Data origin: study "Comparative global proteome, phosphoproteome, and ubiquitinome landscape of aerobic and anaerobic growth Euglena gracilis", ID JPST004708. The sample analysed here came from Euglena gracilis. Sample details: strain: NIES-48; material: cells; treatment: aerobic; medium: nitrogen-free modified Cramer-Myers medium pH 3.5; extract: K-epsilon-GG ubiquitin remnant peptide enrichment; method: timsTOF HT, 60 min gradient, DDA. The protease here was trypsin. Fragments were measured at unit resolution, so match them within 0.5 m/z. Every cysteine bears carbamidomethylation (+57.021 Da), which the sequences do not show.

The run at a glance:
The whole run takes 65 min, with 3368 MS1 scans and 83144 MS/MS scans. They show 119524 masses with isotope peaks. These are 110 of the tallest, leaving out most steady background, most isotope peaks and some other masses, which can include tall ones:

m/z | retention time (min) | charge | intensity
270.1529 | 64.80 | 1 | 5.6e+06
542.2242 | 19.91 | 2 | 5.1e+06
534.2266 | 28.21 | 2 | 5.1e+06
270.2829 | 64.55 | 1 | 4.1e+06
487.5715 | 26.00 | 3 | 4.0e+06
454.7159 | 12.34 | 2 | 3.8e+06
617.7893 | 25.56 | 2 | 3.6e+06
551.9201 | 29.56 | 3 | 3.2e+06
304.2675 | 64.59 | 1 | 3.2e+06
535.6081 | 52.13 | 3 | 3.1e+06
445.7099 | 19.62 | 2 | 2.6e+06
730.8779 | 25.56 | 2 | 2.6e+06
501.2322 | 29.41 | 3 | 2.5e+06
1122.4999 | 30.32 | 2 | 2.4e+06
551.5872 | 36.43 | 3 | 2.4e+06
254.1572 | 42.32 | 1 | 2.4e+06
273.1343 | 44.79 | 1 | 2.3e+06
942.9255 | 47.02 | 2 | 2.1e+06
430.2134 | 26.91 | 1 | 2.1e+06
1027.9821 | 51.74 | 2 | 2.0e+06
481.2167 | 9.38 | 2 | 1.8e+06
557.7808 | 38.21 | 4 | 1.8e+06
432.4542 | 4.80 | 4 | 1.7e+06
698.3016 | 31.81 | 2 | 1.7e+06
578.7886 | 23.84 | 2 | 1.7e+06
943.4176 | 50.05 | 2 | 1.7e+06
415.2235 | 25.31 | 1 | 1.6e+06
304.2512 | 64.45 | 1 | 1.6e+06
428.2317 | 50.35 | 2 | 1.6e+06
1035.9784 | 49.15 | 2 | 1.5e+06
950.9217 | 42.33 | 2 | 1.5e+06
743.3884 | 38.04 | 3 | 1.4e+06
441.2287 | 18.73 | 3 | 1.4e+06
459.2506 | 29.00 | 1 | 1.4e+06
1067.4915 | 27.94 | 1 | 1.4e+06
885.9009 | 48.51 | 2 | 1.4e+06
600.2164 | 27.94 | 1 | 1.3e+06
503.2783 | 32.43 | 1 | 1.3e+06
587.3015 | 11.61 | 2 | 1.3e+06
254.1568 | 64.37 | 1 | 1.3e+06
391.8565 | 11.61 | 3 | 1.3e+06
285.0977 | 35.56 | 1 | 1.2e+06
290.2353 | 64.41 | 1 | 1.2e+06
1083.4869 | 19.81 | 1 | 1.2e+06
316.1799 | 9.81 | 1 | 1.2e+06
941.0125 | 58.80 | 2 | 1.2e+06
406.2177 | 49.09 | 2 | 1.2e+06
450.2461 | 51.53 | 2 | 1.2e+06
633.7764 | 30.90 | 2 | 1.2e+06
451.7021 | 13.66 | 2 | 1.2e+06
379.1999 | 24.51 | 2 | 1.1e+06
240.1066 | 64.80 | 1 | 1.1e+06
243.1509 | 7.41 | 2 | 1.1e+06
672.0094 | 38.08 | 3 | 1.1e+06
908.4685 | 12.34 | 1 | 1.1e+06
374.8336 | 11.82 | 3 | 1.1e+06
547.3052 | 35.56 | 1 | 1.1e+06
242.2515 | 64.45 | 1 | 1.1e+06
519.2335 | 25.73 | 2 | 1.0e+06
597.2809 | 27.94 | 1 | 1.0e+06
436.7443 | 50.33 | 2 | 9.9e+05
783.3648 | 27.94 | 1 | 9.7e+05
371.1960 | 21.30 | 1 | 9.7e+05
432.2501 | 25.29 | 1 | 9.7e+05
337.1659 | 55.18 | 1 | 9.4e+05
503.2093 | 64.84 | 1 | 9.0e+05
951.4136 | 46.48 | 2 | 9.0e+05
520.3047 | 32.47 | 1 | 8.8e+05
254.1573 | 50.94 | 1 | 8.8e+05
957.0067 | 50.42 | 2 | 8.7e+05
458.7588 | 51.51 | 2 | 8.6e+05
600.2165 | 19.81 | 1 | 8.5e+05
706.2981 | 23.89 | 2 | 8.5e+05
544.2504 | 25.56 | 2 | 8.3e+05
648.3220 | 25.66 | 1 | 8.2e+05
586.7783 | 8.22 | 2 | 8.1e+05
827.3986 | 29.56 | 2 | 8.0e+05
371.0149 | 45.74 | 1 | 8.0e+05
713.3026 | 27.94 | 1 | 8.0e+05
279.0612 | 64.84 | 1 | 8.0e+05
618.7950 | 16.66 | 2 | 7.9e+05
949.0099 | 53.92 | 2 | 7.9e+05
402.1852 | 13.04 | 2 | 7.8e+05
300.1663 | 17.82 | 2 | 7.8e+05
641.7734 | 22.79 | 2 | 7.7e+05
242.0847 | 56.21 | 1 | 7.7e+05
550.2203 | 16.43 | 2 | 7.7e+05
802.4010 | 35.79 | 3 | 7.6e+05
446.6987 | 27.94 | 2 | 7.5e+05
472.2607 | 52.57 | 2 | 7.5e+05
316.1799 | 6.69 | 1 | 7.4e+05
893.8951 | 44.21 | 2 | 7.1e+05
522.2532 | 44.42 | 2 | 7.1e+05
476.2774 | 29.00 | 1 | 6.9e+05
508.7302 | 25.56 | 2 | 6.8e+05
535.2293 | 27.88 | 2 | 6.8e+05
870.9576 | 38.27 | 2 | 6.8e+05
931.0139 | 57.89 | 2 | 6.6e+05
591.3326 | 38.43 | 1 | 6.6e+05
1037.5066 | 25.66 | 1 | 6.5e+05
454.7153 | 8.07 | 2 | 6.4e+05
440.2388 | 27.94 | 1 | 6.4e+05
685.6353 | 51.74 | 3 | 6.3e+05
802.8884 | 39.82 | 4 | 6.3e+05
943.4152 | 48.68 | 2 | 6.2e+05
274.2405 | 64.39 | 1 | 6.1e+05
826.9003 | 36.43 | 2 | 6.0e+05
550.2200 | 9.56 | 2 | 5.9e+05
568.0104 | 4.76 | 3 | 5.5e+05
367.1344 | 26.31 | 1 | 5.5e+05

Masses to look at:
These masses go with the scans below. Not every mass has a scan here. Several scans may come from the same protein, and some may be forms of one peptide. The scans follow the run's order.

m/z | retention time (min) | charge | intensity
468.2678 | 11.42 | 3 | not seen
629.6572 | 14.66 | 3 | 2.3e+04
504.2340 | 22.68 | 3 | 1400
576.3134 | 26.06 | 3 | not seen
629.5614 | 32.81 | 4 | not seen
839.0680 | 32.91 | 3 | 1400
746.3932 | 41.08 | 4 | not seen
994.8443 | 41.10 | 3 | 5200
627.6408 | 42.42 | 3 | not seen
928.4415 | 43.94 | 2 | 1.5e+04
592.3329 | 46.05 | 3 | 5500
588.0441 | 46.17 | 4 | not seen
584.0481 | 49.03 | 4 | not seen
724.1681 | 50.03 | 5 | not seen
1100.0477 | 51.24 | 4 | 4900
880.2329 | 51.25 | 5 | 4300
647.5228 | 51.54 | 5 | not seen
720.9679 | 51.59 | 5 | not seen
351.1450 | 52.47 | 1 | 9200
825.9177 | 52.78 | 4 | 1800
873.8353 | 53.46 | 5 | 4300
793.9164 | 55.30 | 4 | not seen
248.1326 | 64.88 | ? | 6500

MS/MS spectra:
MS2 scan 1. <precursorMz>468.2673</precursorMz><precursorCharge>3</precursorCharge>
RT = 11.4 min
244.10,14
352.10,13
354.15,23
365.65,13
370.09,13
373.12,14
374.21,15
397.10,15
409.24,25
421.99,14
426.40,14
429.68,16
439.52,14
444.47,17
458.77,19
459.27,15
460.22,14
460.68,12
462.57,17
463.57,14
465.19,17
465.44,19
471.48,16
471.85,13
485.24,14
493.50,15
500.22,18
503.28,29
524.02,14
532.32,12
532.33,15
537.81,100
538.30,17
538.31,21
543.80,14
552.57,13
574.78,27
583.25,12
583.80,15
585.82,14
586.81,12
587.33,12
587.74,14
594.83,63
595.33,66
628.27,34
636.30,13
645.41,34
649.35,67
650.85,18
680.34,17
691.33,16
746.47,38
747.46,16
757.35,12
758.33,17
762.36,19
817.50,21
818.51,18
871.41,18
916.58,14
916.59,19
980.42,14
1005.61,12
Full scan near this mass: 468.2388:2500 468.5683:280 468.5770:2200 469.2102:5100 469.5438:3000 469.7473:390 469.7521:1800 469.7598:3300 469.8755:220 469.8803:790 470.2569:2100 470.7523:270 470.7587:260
Rank 1: DVNASVATIKTKR, probability 0.99
Protein: Tubulin alpha chain (TUBA, P33625, Euglena gracilis)
Identified fragments:
537.81: y10++
595.33: y11++
746.47: y6
645.41: y5
409.24: y7++
817.50: y7
458.77: y8++
916.59: y8
500.22: b10++
871.41: b9
758.33: b8
462.57: prec-H2O+++
747.46: y6 isotope
532.33: y4
374.21: y6++

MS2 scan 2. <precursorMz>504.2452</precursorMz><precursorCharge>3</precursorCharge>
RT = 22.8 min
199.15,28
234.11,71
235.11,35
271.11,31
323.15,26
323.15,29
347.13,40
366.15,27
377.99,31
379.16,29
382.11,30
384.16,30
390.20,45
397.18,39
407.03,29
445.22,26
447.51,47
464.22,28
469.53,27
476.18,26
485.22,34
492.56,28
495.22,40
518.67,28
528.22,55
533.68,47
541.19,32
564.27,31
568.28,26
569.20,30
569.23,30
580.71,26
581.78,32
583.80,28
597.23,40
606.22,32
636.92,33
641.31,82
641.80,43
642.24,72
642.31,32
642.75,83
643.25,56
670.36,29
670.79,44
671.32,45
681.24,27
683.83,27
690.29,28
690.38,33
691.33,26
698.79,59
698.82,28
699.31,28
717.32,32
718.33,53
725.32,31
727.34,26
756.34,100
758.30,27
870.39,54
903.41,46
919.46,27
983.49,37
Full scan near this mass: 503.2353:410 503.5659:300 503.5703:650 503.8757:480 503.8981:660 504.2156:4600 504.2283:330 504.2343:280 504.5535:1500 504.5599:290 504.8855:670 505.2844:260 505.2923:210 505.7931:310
Rank 1: IDHK[+114.0429]FDLMYSK, probability 0.99
Protein: Tubulin alpha chain (TUBA, P33625, Euglena gracilis)
Identified fragments:
756.34: y6
641.31: y5
234.11: y2
528.22: y4
870.39: b6
903.41: y7
641.80: y9++
397.18: y3
983.49: b7
690.29: y10-H2O++
199.15: y3++
699.31: y10++
492.56: b7++
366.15: b3

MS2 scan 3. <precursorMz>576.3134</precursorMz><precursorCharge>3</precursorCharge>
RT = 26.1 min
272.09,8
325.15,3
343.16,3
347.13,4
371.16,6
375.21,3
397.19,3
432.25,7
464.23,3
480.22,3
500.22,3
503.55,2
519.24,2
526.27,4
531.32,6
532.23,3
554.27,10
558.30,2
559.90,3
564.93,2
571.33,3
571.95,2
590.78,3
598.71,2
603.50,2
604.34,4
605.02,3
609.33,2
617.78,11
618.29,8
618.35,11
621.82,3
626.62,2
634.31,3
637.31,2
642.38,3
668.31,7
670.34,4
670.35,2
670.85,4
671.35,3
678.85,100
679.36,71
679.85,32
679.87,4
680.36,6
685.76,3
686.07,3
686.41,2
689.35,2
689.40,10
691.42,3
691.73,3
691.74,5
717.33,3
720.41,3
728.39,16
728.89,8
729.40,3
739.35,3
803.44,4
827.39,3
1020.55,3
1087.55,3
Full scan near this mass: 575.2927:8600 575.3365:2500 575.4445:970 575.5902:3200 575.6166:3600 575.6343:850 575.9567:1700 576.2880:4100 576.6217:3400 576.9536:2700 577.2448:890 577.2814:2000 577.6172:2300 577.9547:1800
Rank 1: GDVVPK[+114.0429]DVNASVATIK, probability 0.90
Protein: Tubulin alpha chain (TUBA, P33625, Euglena gracilis)
Identified fragments:
678.85: y12++
728.39: y13++
618.35: y6
689.40: y7
272.09: b3
432.25: y4
371.16: b4
531.32: y5
803.44: y8

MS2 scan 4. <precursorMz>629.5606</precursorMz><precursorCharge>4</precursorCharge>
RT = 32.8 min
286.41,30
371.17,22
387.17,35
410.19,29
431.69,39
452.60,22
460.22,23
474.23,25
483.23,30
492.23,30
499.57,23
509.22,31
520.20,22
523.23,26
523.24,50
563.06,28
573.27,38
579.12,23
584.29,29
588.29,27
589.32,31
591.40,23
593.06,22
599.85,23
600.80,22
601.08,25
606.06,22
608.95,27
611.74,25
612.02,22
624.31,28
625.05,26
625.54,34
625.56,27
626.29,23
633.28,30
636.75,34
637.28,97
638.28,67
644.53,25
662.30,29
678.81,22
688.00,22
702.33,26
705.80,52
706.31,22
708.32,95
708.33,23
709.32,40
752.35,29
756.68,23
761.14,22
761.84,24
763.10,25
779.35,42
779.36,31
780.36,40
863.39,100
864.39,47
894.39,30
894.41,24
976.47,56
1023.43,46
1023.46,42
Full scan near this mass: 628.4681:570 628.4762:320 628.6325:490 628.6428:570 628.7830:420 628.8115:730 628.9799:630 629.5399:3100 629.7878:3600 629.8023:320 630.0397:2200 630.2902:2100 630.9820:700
Rank 1: QLFHPEQLISGK[+114.0429]EDAANNYAR, probability 0.99
Protein: Tubulin alpha chain (TUBA, P33625, Euglena gracilis)
Identified fragments:
863.39: b7-NH3
637.28: y5
708.32: y6
976.47: b8-NH3
705.80: y12++
523.24: y4
864.39: b7-NH3 isotope
1023.43: y9
779.35: y7
509.22: b4-NH3
633.28: y10++
894.39: y8
752.35: b6
662.30: y11++
761.84: y13++
371.17: b3-H2O

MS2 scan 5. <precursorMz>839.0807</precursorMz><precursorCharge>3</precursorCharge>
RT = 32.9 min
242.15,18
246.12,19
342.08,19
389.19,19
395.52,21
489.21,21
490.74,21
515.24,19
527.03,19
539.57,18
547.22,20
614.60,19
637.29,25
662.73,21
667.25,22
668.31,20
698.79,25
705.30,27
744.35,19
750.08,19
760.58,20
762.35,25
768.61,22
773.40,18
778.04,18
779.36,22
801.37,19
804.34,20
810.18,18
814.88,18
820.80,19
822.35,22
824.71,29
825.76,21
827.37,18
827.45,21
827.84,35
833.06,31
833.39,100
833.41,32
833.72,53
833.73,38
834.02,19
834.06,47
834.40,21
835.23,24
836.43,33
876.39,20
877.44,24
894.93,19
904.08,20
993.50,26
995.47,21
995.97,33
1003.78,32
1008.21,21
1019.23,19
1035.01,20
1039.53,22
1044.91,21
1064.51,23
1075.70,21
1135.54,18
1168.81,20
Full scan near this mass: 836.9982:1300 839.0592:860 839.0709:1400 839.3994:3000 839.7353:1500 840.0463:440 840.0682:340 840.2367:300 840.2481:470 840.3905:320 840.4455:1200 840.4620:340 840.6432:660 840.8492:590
Same neutral mass as scan 4, at another charge and at about the same time. Shared peaks include that scan's y5, y7 and y12++.
Rank 1: QLFHPEQLISGK[+114.0429]EDAANNYAR, probability 0.90
Protein: Tubulin alpha chain (TUBA, P33625, Euglena gracilis)
Identified fragments:
833.39: prec-H2O+++
995.97: y17++
705.30: y12++
993.50: b8
637.29: y5
762.35: y7-NH3 or y13++
1064.51: y18++
779.36: y7
876.39: y8-H2O
389.19: b3
246.12: y2
242.15: b2
1135.54: b19++

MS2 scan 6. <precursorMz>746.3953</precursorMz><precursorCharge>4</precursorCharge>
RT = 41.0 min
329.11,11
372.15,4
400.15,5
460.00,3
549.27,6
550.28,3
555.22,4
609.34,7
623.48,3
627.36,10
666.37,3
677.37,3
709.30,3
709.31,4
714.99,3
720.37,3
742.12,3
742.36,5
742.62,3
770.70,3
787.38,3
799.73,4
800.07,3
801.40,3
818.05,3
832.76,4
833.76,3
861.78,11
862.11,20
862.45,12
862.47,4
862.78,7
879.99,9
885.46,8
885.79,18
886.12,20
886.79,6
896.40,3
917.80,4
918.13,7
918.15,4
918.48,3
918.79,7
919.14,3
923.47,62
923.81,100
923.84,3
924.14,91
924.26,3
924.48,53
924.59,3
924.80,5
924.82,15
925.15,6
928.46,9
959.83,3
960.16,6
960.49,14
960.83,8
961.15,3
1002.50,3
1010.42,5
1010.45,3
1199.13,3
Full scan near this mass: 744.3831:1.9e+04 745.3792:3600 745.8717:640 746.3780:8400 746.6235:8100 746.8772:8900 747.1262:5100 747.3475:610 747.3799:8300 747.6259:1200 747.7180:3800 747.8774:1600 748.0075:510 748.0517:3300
Rank 1: DVNASVATIKTKRTIQFVDWCPTGFK, probability 0.90
Protein: Tubulin alpha chain (TUBA, P33625, Euglena gracilis)
Identified fragments:
923.81: y24+++
862.11: y22+++
885.79: y23+++
329.11: b3
928.46: b17-H2O++
549.27: y5
400.15: b4
1010.42: y8
709.31: y6
1199.13: y20++

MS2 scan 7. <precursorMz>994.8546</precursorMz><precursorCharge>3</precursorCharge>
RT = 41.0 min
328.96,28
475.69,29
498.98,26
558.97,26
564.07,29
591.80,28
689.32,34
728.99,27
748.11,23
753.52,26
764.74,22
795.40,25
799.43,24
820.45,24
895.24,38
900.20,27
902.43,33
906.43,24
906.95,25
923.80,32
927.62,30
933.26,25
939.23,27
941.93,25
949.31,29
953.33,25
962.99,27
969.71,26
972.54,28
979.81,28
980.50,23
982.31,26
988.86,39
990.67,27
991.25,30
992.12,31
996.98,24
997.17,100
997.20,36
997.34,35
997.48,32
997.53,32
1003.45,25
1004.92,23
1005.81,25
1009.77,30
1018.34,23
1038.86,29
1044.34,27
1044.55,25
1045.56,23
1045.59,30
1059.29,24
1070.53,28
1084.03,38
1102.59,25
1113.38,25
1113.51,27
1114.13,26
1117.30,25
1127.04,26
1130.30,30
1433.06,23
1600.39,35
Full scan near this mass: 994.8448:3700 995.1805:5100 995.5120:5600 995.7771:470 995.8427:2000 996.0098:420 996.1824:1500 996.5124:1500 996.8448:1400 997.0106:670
Rank 1: DVNASVATIKTKRTIQFVDWCPTGFK, probability 0.60 / none of these, probability 0.40
Protein: Tubulin alpha chain (TUBA, P33625, Euglena gracilis), if the peptide is right
Identified fragments:
988.86: prec-H2O+++
895.24: y7
923.80: y24+++
328.96: b3
1113.51: y18++
941.93: y15++
1044.55: b19++

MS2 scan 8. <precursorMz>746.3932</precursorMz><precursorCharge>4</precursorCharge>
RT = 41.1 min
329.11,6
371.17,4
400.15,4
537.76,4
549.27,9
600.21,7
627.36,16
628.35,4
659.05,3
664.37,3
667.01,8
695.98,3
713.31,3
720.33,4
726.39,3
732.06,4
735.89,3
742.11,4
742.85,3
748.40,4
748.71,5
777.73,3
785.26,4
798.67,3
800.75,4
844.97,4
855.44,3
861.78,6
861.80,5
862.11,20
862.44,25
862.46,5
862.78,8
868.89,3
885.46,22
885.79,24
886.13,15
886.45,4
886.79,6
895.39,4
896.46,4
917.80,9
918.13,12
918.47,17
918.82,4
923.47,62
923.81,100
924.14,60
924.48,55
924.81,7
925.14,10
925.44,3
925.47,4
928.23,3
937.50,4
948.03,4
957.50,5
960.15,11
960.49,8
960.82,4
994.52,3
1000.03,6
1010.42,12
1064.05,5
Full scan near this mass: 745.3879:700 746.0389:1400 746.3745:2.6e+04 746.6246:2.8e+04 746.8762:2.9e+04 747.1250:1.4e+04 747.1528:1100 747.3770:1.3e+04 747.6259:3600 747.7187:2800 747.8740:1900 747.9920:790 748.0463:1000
Same precursor as scan 6 and at about the same time. The peaks in common include that scan's b3, b4, y5, y8, y22+++, y23+++ and y24+++.
Rank 1: DVNASVATIKTKRTIQFVDWCPTGFK, probability 0.90
Protein: Tubulin alpha chain (TUBA, P33625, Euglena gracilis)
Identified fragments:
923.81: y24+++
885.79: y23+++
862.11: y22+++
1010.42: y8
917.80: y24-H2O+++ or y24-NH3+++
549.27: y5
329.11: b3
895.39: y7
400.15: b4

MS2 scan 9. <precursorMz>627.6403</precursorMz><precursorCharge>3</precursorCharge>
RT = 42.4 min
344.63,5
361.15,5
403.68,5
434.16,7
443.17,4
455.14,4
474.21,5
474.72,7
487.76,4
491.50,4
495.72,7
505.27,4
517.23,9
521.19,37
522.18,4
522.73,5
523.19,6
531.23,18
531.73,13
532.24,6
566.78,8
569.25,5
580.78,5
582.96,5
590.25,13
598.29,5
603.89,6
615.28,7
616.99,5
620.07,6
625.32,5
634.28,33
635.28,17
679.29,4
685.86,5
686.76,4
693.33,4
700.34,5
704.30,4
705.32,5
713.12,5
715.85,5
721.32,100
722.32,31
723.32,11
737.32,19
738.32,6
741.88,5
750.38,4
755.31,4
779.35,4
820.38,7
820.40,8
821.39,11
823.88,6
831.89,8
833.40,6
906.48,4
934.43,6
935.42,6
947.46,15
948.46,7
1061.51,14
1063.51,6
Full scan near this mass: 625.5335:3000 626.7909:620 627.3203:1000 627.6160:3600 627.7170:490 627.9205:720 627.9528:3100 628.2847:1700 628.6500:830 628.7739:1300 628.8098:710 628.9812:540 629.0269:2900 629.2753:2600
Rank 1: FAYAHFPINVSISDDGK, probability 0.99
Protein: 60S large subunit ribosomal protein uL6 (A0A7L5NU69, Euglena gracilis)
Identified fragments:
721.32: y7
521.19: y5
634.28: y6
722.32: y7 isotope
737.32: b6
531.23: b9++
635.28: y6 isotope
947.46: b8
1061.51: b9
590.25: b5
831.89: y15++
820.40: y8
948.46: b8 isotope
434.16: y4
738.32: b6 isotope
934.43: y9
580.78: b10++
474.21: b8++
704.30: y7-NH3
522.18: y5 isotope
750.38: y14++

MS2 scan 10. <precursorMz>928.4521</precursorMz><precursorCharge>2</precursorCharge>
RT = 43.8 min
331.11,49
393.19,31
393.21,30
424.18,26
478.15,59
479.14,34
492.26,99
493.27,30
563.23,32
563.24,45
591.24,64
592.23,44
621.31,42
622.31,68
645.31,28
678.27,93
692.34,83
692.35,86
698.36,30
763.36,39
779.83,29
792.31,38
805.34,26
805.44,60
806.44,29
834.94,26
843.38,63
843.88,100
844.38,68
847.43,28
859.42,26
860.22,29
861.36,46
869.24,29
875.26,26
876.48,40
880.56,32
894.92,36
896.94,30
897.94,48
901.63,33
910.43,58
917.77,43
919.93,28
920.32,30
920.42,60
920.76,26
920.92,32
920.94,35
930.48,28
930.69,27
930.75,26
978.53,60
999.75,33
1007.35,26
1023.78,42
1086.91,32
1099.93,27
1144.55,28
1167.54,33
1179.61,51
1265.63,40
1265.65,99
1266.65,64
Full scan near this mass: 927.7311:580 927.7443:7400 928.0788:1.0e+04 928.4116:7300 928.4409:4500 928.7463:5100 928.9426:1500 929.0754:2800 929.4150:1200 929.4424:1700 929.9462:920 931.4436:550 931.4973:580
Rank 1: AVCM[+15.9949]ISNSTAIAEVFAR, probability 0.99
Protein: Tubulin alpha chain (TUBA, P33625, Euglena gracilis)
Identified fragments:
1265.65: y12
492.26: y4
678.27: b6
692.35: y6
1266.65: y12 isotope
591.24: b5
843.38: y15++
805.44: y7
478.15: b4
331.11: b3
861.36: b8-H2O
621.31: y5
876.48: y8
763.36: y14++
792.31: b7
393.19: y3
493.27: y4 isotope
806.44: y7 isotope
859.42: y8-NH3

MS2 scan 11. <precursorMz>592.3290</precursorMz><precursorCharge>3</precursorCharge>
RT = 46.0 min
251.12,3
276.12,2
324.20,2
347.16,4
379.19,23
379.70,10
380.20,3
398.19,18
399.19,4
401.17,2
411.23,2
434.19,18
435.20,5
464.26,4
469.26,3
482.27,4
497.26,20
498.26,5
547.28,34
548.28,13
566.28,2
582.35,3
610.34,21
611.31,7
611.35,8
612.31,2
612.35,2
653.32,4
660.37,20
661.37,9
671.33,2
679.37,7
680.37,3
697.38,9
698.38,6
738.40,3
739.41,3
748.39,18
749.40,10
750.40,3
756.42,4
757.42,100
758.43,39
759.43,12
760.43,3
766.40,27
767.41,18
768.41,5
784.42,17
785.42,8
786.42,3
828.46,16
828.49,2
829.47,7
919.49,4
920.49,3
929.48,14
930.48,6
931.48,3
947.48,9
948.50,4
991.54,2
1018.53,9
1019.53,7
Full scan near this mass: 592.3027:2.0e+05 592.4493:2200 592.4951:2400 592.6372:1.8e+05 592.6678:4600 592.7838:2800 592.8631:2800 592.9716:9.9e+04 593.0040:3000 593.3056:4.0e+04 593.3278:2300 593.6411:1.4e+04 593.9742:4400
Rank 1: IHFVLSSYAPIISAEK, probability 0.99
Protein: Tubulin alpha chain (TUBA, P33625, Euglena gracilis)
Identified fragments:
757.42: y7
758.43: y7 isotope
547.28: y5
766.40: b7-H2O
379.19: y7++
610.34: b5
660.37: y6
497.26: b4
434.19: y4
398.19: b3
784.42: b7
828.46: y8
929.48: b8-H2O
548.28: y5 isotope
697.38: b6
947.48: b8
661.37: y6 isotope
1018.53: b9
785.42: b7 isotope
679.37: b6-H2O
611.31: b5 isotope
1019.53: b9 isotope
930.48: b8-H2O isotope
435.20: y4 isotope
498.26: b4 isotope
399.19: b3 isotope
347.16: y3
948.50: b8 isotope
251.12: b2
680.37: b6-H2O isotope
739.41: y7-H2O
991.54: y9
276.12: y2
671.33: b12++

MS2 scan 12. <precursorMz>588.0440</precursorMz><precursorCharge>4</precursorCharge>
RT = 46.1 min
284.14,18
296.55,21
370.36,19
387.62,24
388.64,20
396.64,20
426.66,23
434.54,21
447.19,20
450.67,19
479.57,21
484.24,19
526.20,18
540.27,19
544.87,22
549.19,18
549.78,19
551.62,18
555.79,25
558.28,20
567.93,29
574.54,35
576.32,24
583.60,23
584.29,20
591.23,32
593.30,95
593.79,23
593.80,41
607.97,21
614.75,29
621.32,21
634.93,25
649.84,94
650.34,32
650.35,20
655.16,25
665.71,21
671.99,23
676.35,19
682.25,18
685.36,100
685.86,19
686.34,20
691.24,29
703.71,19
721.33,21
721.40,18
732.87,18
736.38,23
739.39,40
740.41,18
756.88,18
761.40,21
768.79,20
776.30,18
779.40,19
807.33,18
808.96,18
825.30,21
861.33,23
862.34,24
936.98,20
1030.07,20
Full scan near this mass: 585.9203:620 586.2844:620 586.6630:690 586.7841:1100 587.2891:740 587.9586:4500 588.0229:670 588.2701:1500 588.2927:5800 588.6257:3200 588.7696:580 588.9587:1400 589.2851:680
Rank 1: AVCM[+15.9949]ISNSTAIAEVFARIDHK, probability 0.99
Protein: Tubulin alpha chain (TUBA, P33625, Euglena gracilis)
Identified fragments:
685.36: y12++
593.30: y10++
649.84: y11++
739.39: y6
591.23: b5
862.34: b8-NH3
861.33: b8-H2O
370.36: y6++
779.40: y14++
284.14: y2
526.20: b10++
740.41: y6 isotope

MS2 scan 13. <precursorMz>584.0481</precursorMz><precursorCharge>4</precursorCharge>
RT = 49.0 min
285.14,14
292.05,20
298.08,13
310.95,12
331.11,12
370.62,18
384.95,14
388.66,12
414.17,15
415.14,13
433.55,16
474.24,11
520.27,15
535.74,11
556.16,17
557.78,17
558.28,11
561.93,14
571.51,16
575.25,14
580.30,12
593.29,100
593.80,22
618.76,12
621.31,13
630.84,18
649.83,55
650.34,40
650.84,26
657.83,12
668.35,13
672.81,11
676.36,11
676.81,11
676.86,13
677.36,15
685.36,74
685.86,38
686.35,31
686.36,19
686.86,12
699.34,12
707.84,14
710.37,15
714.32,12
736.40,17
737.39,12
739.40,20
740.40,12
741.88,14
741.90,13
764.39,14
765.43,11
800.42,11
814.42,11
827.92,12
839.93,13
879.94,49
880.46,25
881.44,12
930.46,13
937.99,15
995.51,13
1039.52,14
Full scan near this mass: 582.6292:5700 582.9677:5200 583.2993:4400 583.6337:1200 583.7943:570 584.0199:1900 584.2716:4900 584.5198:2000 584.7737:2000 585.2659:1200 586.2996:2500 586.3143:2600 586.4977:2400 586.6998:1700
Relative to scan 12, this peptide measures about 15.98 Da lighter. The peaks in common include that scan's y6, y10++, y11++ and y12++. Shifted by that mass: that scan's b5 to 575.25.
Rank 1: AVCMISNSTAIAEVFARIDHK, probability 0.99
Protein: Tubulin alpha chain (TUBA, P33625, Euglena gracilis)
Identified fragments:
593.29: y10++
685.36: y12++
649.83: y11++
879.94: y16++
739.40: y6
575.25: b5
668.35: y5
331.11: b3
740.40: y6 isotope

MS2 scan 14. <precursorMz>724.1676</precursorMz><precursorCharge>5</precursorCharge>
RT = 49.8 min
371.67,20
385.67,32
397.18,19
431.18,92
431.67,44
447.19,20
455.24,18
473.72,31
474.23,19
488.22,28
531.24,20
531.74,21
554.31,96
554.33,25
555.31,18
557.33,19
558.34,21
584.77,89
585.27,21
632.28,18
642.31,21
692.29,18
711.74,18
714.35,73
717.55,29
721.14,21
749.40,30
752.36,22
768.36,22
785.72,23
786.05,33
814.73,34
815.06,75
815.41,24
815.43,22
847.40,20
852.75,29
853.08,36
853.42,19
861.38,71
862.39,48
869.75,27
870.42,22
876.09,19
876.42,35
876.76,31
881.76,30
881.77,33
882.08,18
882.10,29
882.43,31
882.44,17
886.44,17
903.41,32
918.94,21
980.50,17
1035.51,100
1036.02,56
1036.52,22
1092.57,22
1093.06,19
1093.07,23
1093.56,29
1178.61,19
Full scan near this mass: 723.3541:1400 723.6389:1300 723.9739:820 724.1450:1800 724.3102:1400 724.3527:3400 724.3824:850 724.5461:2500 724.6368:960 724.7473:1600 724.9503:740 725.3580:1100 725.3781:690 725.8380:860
Rank 1: VQRAVCM[+15.9949]ISNSTAIAEVFARIDHKFDLMYSK, probability 0.99
Protein: Tubulin alpha chain (TUBA, P33625, Euglena gracilis)
Identified fragments:
1035.51: y17++
554.31: b5
431.18: b7++
584.77: y9++
815.06: y21+++
714.35: b6
861.38: b7
862.39: b7 isotope
853.08: y22+++
786.05: y20+++
881.77: y23+++
903.41: y7
752.36: y19+++
642.31: y10++
531.24: b9++
397.18: y3
1178.61: y20++
455.24: b4
886.44: y7-NH3 or y14++

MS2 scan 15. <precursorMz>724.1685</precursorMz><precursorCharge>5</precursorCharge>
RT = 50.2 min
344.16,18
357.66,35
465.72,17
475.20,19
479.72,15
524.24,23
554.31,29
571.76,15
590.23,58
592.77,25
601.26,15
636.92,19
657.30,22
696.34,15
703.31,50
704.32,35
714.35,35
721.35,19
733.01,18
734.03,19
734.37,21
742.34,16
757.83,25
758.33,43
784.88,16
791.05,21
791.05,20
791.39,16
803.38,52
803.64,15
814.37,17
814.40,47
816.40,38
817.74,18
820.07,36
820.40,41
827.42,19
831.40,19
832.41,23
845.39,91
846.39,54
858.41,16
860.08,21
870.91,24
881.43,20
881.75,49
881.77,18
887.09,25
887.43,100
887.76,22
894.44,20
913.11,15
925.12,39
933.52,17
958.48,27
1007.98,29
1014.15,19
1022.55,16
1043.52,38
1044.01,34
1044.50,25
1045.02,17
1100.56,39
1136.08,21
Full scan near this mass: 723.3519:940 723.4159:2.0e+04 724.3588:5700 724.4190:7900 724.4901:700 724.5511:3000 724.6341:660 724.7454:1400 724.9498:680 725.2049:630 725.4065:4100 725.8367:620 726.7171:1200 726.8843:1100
Rank 1: VQRAVCMISNSTAIAEVFARIDHKFDLM[+15.9949]YSK, probability 0.99
Protein: Tubulin alpha chain (TUBA, P33625, Euglena gracilis)
Identified fragments:
887.43: y23+++
845.39: b7
846.39: b7 isotope
820.40: y21+++ or y13++
1100.56: y18++
925.12: y24+++
1043.52: y17++
357.66: b6++
714.35: b6
1007.98: y16++
554.31: b5
958.48: b8
657.30: y5
1136.08: y19++
827.42: b7-H2O
734.03: y18+++
791.39: y20+++
479.72: b8++
696.34: b6-H2O or y17+++

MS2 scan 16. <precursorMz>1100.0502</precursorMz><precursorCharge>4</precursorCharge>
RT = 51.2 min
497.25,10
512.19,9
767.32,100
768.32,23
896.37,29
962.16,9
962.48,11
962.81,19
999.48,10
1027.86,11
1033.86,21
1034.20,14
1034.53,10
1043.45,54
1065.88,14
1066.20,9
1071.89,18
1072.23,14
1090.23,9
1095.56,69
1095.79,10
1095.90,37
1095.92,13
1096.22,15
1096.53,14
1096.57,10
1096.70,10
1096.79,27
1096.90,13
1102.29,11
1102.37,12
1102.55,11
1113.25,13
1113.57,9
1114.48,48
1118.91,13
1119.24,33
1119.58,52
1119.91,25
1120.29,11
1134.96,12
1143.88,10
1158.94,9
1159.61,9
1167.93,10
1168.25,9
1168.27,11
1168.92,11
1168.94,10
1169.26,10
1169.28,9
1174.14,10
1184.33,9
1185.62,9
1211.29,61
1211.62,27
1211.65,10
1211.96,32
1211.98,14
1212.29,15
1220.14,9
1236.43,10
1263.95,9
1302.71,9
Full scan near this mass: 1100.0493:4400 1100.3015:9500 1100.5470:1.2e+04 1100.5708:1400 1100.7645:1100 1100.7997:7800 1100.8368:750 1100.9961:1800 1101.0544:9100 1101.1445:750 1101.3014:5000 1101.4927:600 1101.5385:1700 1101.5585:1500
Rank 1: IHFVLSSYAPIISAEKAYHEQLSVAEITNAAFEPASM[+15.9949]M[+15.9949]AK, probability 0.90
Protein: Tubulin alpha chain (TUBA, P33625, Euglena gracilis)
Identified fragments:
767.32: y7
1211.29: b33+++
1043.45: y9
1114.48: y10
1095.90: prec-H2O++++
1119.24: b31+++
896.37: y8
768.32: y7 isotope
497.25: b4
512.19: y4
1185.62: y11

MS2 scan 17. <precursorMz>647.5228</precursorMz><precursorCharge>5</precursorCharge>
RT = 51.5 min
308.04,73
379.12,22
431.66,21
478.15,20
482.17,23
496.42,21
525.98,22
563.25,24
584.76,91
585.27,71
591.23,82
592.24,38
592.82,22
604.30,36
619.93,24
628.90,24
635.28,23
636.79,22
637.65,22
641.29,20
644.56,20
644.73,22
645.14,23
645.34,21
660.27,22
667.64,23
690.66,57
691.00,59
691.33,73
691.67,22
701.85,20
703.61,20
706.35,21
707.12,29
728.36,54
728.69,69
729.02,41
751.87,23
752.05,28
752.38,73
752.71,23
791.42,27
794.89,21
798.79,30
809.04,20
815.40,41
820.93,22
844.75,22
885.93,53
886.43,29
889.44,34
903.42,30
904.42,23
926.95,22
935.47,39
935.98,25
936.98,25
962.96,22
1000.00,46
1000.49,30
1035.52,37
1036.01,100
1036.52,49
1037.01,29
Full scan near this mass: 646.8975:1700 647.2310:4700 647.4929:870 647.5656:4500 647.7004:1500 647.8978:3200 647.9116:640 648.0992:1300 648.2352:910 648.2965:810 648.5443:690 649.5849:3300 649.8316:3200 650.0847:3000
Relative to scan 14, the neutral mass is about 383.22 Da lighter. The peaks in common include that scan's y7 and y19+++. Shifted by that mass: scan 14's b7 to 478.15 (b4 here).
Rank 1: AVCM[+15.9949]ISNSTAIAEVFARIDHKFDLMYSK, probability 0.90
Protein: Tubulin alpha chain (TUBA, P33625, Euglena gracilis)
Identified fragments:
1036.01: y17++
591.23: b5
752.38: y19+++
728.69: y18+++
691.00: y17+++
885.93: y14++
1000.00: y16++
935.47: y15++
592.24: b5 isotope
903.42: y7
379.12: y3-H2O or y6++
660.27: b6-H2O
641.29: y5
478.15: b4

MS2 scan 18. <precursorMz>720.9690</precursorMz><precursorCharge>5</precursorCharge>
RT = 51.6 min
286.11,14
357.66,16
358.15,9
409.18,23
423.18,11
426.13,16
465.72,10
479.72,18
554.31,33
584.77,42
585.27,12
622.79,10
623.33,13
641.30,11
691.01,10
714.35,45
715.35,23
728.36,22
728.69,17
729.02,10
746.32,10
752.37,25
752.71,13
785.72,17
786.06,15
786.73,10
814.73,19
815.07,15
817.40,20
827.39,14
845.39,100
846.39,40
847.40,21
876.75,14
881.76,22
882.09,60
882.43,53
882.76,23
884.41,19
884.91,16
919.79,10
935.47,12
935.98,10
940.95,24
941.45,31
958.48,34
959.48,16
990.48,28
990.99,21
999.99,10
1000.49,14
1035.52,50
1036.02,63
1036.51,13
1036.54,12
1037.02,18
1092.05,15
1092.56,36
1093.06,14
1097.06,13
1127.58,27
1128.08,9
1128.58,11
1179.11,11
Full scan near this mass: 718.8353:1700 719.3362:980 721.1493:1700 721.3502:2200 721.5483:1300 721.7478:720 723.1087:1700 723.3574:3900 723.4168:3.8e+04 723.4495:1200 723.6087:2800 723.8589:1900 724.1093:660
Compared with scan 14, this peptide measures about 15.99 Da lighter. Recurring here: that scan's b5, b6, y9++ and y23+++. Shifted by that mass, divided by the ion's charge: that scan's b7 to 845.39, b7++ to 423.18.
Rank 1: VQRAVCMISNSTAIAEVFARIDHKFDLMYSK, probability 0.90
Protein: Tubulin alpha chain (TUBA, P33625, Euglena gracilis)
Identified fragments:
845.39: b7
1036.02: y17++
882.09: y23+++
714.35: b6
584.77: y9++
846.39: b7 isotope
1092.56: y18++
958.48: b8
554.31: b5
941.45: b8-NH3
1127.58: y19++
715.35: b6 isotope
479.72: b8++
959.48: b8 isotope
357.66: b6++
1000.49: y16++
827.39: b7-H2O
623.33: y5-H2O
935.47: y15++
423.18: b7++
641.30: y5

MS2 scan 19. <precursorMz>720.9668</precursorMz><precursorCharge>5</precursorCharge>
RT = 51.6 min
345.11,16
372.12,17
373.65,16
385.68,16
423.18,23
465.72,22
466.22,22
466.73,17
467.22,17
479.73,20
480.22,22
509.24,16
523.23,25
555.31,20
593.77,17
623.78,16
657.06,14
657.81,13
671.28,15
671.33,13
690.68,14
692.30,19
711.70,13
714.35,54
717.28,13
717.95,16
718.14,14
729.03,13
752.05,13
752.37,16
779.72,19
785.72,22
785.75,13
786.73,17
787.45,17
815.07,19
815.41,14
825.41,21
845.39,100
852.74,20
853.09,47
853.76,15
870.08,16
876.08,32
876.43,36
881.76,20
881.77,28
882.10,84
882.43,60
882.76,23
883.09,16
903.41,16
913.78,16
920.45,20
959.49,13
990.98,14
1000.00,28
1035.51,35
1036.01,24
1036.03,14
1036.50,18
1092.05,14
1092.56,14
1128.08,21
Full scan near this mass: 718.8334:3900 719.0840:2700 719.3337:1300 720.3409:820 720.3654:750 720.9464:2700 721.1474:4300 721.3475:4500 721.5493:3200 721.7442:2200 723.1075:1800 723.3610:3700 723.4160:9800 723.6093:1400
The same precursor as scan 18 and at about the same time. Recurring here: scan 18's b6, b7, b7++, b8++, y16++ and y23+++.
Rank 1: VQRAVCMISNSTAIAEVFARIDHKFDLMYSK, probability 0.90
Protein: Tubulin alpha chain (TUBA, P33625, Euglena gracilis)
Identified fragments:
845.39: b7
882.10: y23+++
714.35: b6
853.09: y22+++
1035.51: y17++
1000.00: y16++
523.23: b9++
423.18: b7++
479.73: b8++
623.78: b11++
903.41: y7
1092.05: y18++

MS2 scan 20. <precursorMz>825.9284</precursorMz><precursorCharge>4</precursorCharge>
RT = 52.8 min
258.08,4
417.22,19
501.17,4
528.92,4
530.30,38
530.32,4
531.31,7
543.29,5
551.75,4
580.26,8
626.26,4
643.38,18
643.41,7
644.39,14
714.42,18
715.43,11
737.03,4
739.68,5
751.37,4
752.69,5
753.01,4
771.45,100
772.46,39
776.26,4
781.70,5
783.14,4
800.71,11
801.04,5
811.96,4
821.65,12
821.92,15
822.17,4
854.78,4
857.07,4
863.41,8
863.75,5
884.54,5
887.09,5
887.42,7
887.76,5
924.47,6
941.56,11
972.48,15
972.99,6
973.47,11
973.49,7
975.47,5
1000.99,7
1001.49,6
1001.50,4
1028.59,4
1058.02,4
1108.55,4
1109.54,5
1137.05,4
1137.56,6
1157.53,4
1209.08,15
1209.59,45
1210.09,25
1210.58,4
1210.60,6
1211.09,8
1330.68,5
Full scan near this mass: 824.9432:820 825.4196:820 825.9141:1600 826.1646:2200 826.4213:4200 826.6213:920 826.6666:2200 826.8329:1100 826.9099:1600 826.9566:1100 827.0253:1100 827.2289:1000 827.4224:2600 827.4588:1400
Rank 1: KLADNCTGLQGFLAFHAVGGGTGSGLGALLLER, probability 0.99
Protein: a variant or close relative of Tubulin alpha chain (TUBA, P33625, Euglena gracilis)
Identified fragments:
771.45: y7
772.46: y7 isotope
530.30: y4
417.22: y3
714.42: y6
643.38: y5
972.48: b18++
1209.08: b25++
821.65: prec-H2O++++
800.71: b25-H2O+++ or b25-NH3+++
941.56: y9
580.26: b11++
863.41: b27+++
1000.99: b19++
887.42: b16++
543.29: y11++
884.54: y8
1028.59: y10
1108.55: b22++
1137.05: b23++
1058.02: b21++

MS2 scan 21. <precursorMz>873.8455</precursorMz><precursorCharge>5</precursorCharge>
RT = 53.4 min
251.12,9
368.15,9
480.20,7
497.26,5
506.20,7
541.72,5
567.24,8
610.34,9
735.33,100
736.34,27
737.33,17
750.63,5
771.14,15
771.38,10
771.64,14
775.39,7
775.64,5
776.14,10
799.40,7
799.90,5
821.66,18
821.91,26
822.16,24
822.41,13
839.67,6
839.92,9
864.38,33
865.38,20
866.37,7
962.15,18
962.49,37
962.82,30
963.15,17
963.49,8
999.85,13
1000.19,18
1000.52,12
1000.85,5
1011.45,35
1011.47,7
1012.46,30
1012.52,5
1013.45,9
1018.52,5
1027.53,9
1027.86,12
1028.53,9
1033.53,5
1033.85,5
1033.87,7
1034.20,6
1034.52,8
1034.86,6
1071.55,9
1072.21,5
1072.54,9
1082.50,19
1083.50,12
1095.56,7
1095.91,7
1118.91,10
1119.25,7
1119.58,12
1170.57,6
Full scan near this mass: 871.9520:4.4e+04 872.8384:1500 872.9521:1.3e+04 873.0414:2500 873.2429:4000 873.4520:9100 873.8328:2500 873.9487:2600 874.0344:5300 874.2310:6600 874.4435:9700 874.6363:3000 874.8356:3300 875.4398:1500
Compared with scan 16, the neutral mass is about 31.98 Da lighter. Recurring here: that scan's b4. Shifted by that mass: scan 16's y4 to 480.20, y7 to 735.33, y8 to 864.38, y9 to 1011.45, y10 to 1082.50.
Rank 1: IHFVLSSYAPIISAEKAYHEQLSVAEITNAAFEPASMMAK, probability 0.90
Protein: Tubulin alpha chain (TUBA, P33625, Euglena gracilis)
Identified fragments:
735.33: y7
962.49: b26+++
1011.45: y9
864.38: y8
736.34: y7 isotope
865.38: y8 isotope
1082.50: y10
1000.19: b27+++
1000.52: b9-H2O
1083.50: y10 isotope
1119.58: y21++
251.12: b2
368.15: y7++
610.34: b5
567.24: y5
480.20: y4
506.20: y9++
1018.52: b9
750.63: b14++
497.26: b4
541.72: y10++

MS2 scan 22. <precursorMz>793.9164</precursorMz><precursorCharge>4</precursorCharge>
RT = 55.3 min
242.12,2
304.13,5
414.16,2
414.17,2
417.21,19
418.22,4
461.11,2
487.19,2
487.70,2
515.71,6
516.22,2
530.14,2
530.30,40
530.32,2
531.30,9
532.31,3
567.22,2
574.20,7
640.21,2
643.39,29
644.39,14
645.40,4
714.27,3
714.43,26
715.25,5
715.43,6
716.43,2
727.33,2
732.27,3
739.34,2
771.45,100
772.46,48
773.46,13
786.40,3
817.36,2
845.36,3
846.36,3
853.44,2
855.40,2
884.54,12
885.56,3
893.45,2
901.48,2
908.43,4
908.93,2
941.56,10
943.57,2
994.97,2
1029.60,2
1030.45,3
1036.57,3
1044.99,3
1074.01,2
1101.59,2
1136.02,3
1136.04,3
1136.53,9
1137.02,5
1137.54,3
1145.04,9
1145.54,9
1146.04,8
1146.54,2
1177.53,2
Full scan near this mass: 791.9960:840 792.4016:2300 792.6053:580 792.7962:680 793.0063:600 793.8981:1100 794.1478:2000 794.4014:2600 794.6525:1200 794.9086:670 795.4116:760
Compared with scan 20, the neutral mass is about 128.05 Da lighter. The peaks in common include that scan's y3, y4, y5, y6, y7, y8 and y9. Shifted by that mass, divided by the ion's charge: scan 20's b18++ to 908.43 (b17++ here), b25++ to 1145.04 (b24++ here).
Rank 1: LADNCTGLQGFLAFHAVGGGTGSGLGALLLER, probability 0.99
Protein: a variant or close relative of Tubulin alpha chain (TUBA, P33625, Euglena gracilis)
Identified fragments:
771.45: y7
772.46: y7 isotope
530.30: y4
643.39: y5
714.43: y6
417.21: y3
644.39: y5 isotope
884.54: y8
941.56: y9
1136.53: b24-NH3++ or b24-H2O++
1145.04: b24++
574.20: b5
304.13: y2
908.43: b17++
418.22: y3 isotope
732.27: b7
845.36: b8
714.27: b7-H2O
885.56: y8 isotope
1030.45: b10
414.17: b4
817.36: a8
1177.53: b11

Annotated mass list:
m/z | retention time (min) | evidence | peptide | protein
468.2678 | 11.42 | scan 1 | DVNASVATIKTKR | TUBA
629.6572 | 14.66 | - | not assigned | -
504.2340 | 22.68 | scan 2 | IDHK[+114.0429]FDLMYSK | TUBA
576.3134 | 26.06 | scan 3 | GDVVPK[+114.0429]DVNASVATIK | TUBA
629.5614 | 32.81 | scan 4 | QLFHPEQLISGK[+114.0429]EDAANNYAR | TUBA
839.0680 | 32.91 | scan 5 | QLFHPEQLISGK[+114.0429]EDAANNYAR | TUBA
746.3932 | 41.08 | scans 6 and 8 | DVNASVATIKTKRTIQFVDWCPTGFK | TUBA
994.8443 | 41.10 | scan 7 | DVNASVATIKTKRTIQFVDWCPTGFK (uncertain) | TUBA, if the peptide is right
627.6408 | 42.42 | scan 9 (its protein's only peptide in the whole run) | FAYAHFPINVSISDDGK | 60S large subunit ribosomal protein uL6 (A0A7L5NU69) (rests on one peptide)
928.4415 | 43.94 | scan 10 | AVCM[+15.9949]ISNSTAIAEVFAR | TUBA
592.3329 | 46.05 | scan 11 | IHFVLSSYAPIISAEK | TUBA
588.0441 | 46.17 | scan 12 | AVCM[+15.9949]ISNSTAIAEVFARIDHK | TUBA
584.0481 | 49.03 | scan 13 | AVCMISNSTAIAEVFARIDHK | TUBA
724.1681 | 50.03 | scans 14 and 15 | VQRAVCM[+15.9949]ISNSTAIAEVFARIDHKFDLMYSK | TUBA
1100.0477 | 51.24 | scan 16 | IHFVLSSYAPIISAEKAYHEQLSVAEITNAAFEPASM[+15.9949]M[+15.9949]AK | TUBA
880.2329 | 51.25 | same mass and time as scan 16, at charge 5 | IHFVLSSYAPIISAEKAYHEQLSVAEITNAAFEPASM[+15.9949]M[+15.9949]AK | TUBA
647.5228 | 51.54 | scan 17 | AVCM[+15.9949]ISNSTAIAEVFARIDHKFDLMYSK | TUBA
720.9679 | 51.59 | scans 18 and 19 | VQRAVCMISNSTAIAEVFARIDHKFDLMYSK | TUBA
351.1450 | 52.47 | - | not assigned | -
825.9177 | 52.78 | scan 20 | KLADNCTGLQGFLAFHAVGGGTGSGLGALLLER | a variant or close relative of TUBA
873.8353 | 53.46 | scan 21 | IHFVLSSYAPIISAEKAYHEQLSVAEITNAAFEPASMMAK | TUBA
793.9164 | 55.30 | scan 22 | LADNCTGLQGFLAFHAVGGGTGSGLGALLLER | a variant or close relative of TUBA
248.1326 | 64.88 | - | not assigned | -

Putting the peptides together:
- Scans 1, 2, 3, 4, 5, 6, 8, 10, 11, 12, 13, 14, 15, 16, 17, 18, 19, 20, 21 and 22: 13 peptides of Tubulin alpha chain (TUBA, P33625, Euglena gracilis) or of its close relatives. Scan 7 may belong here too.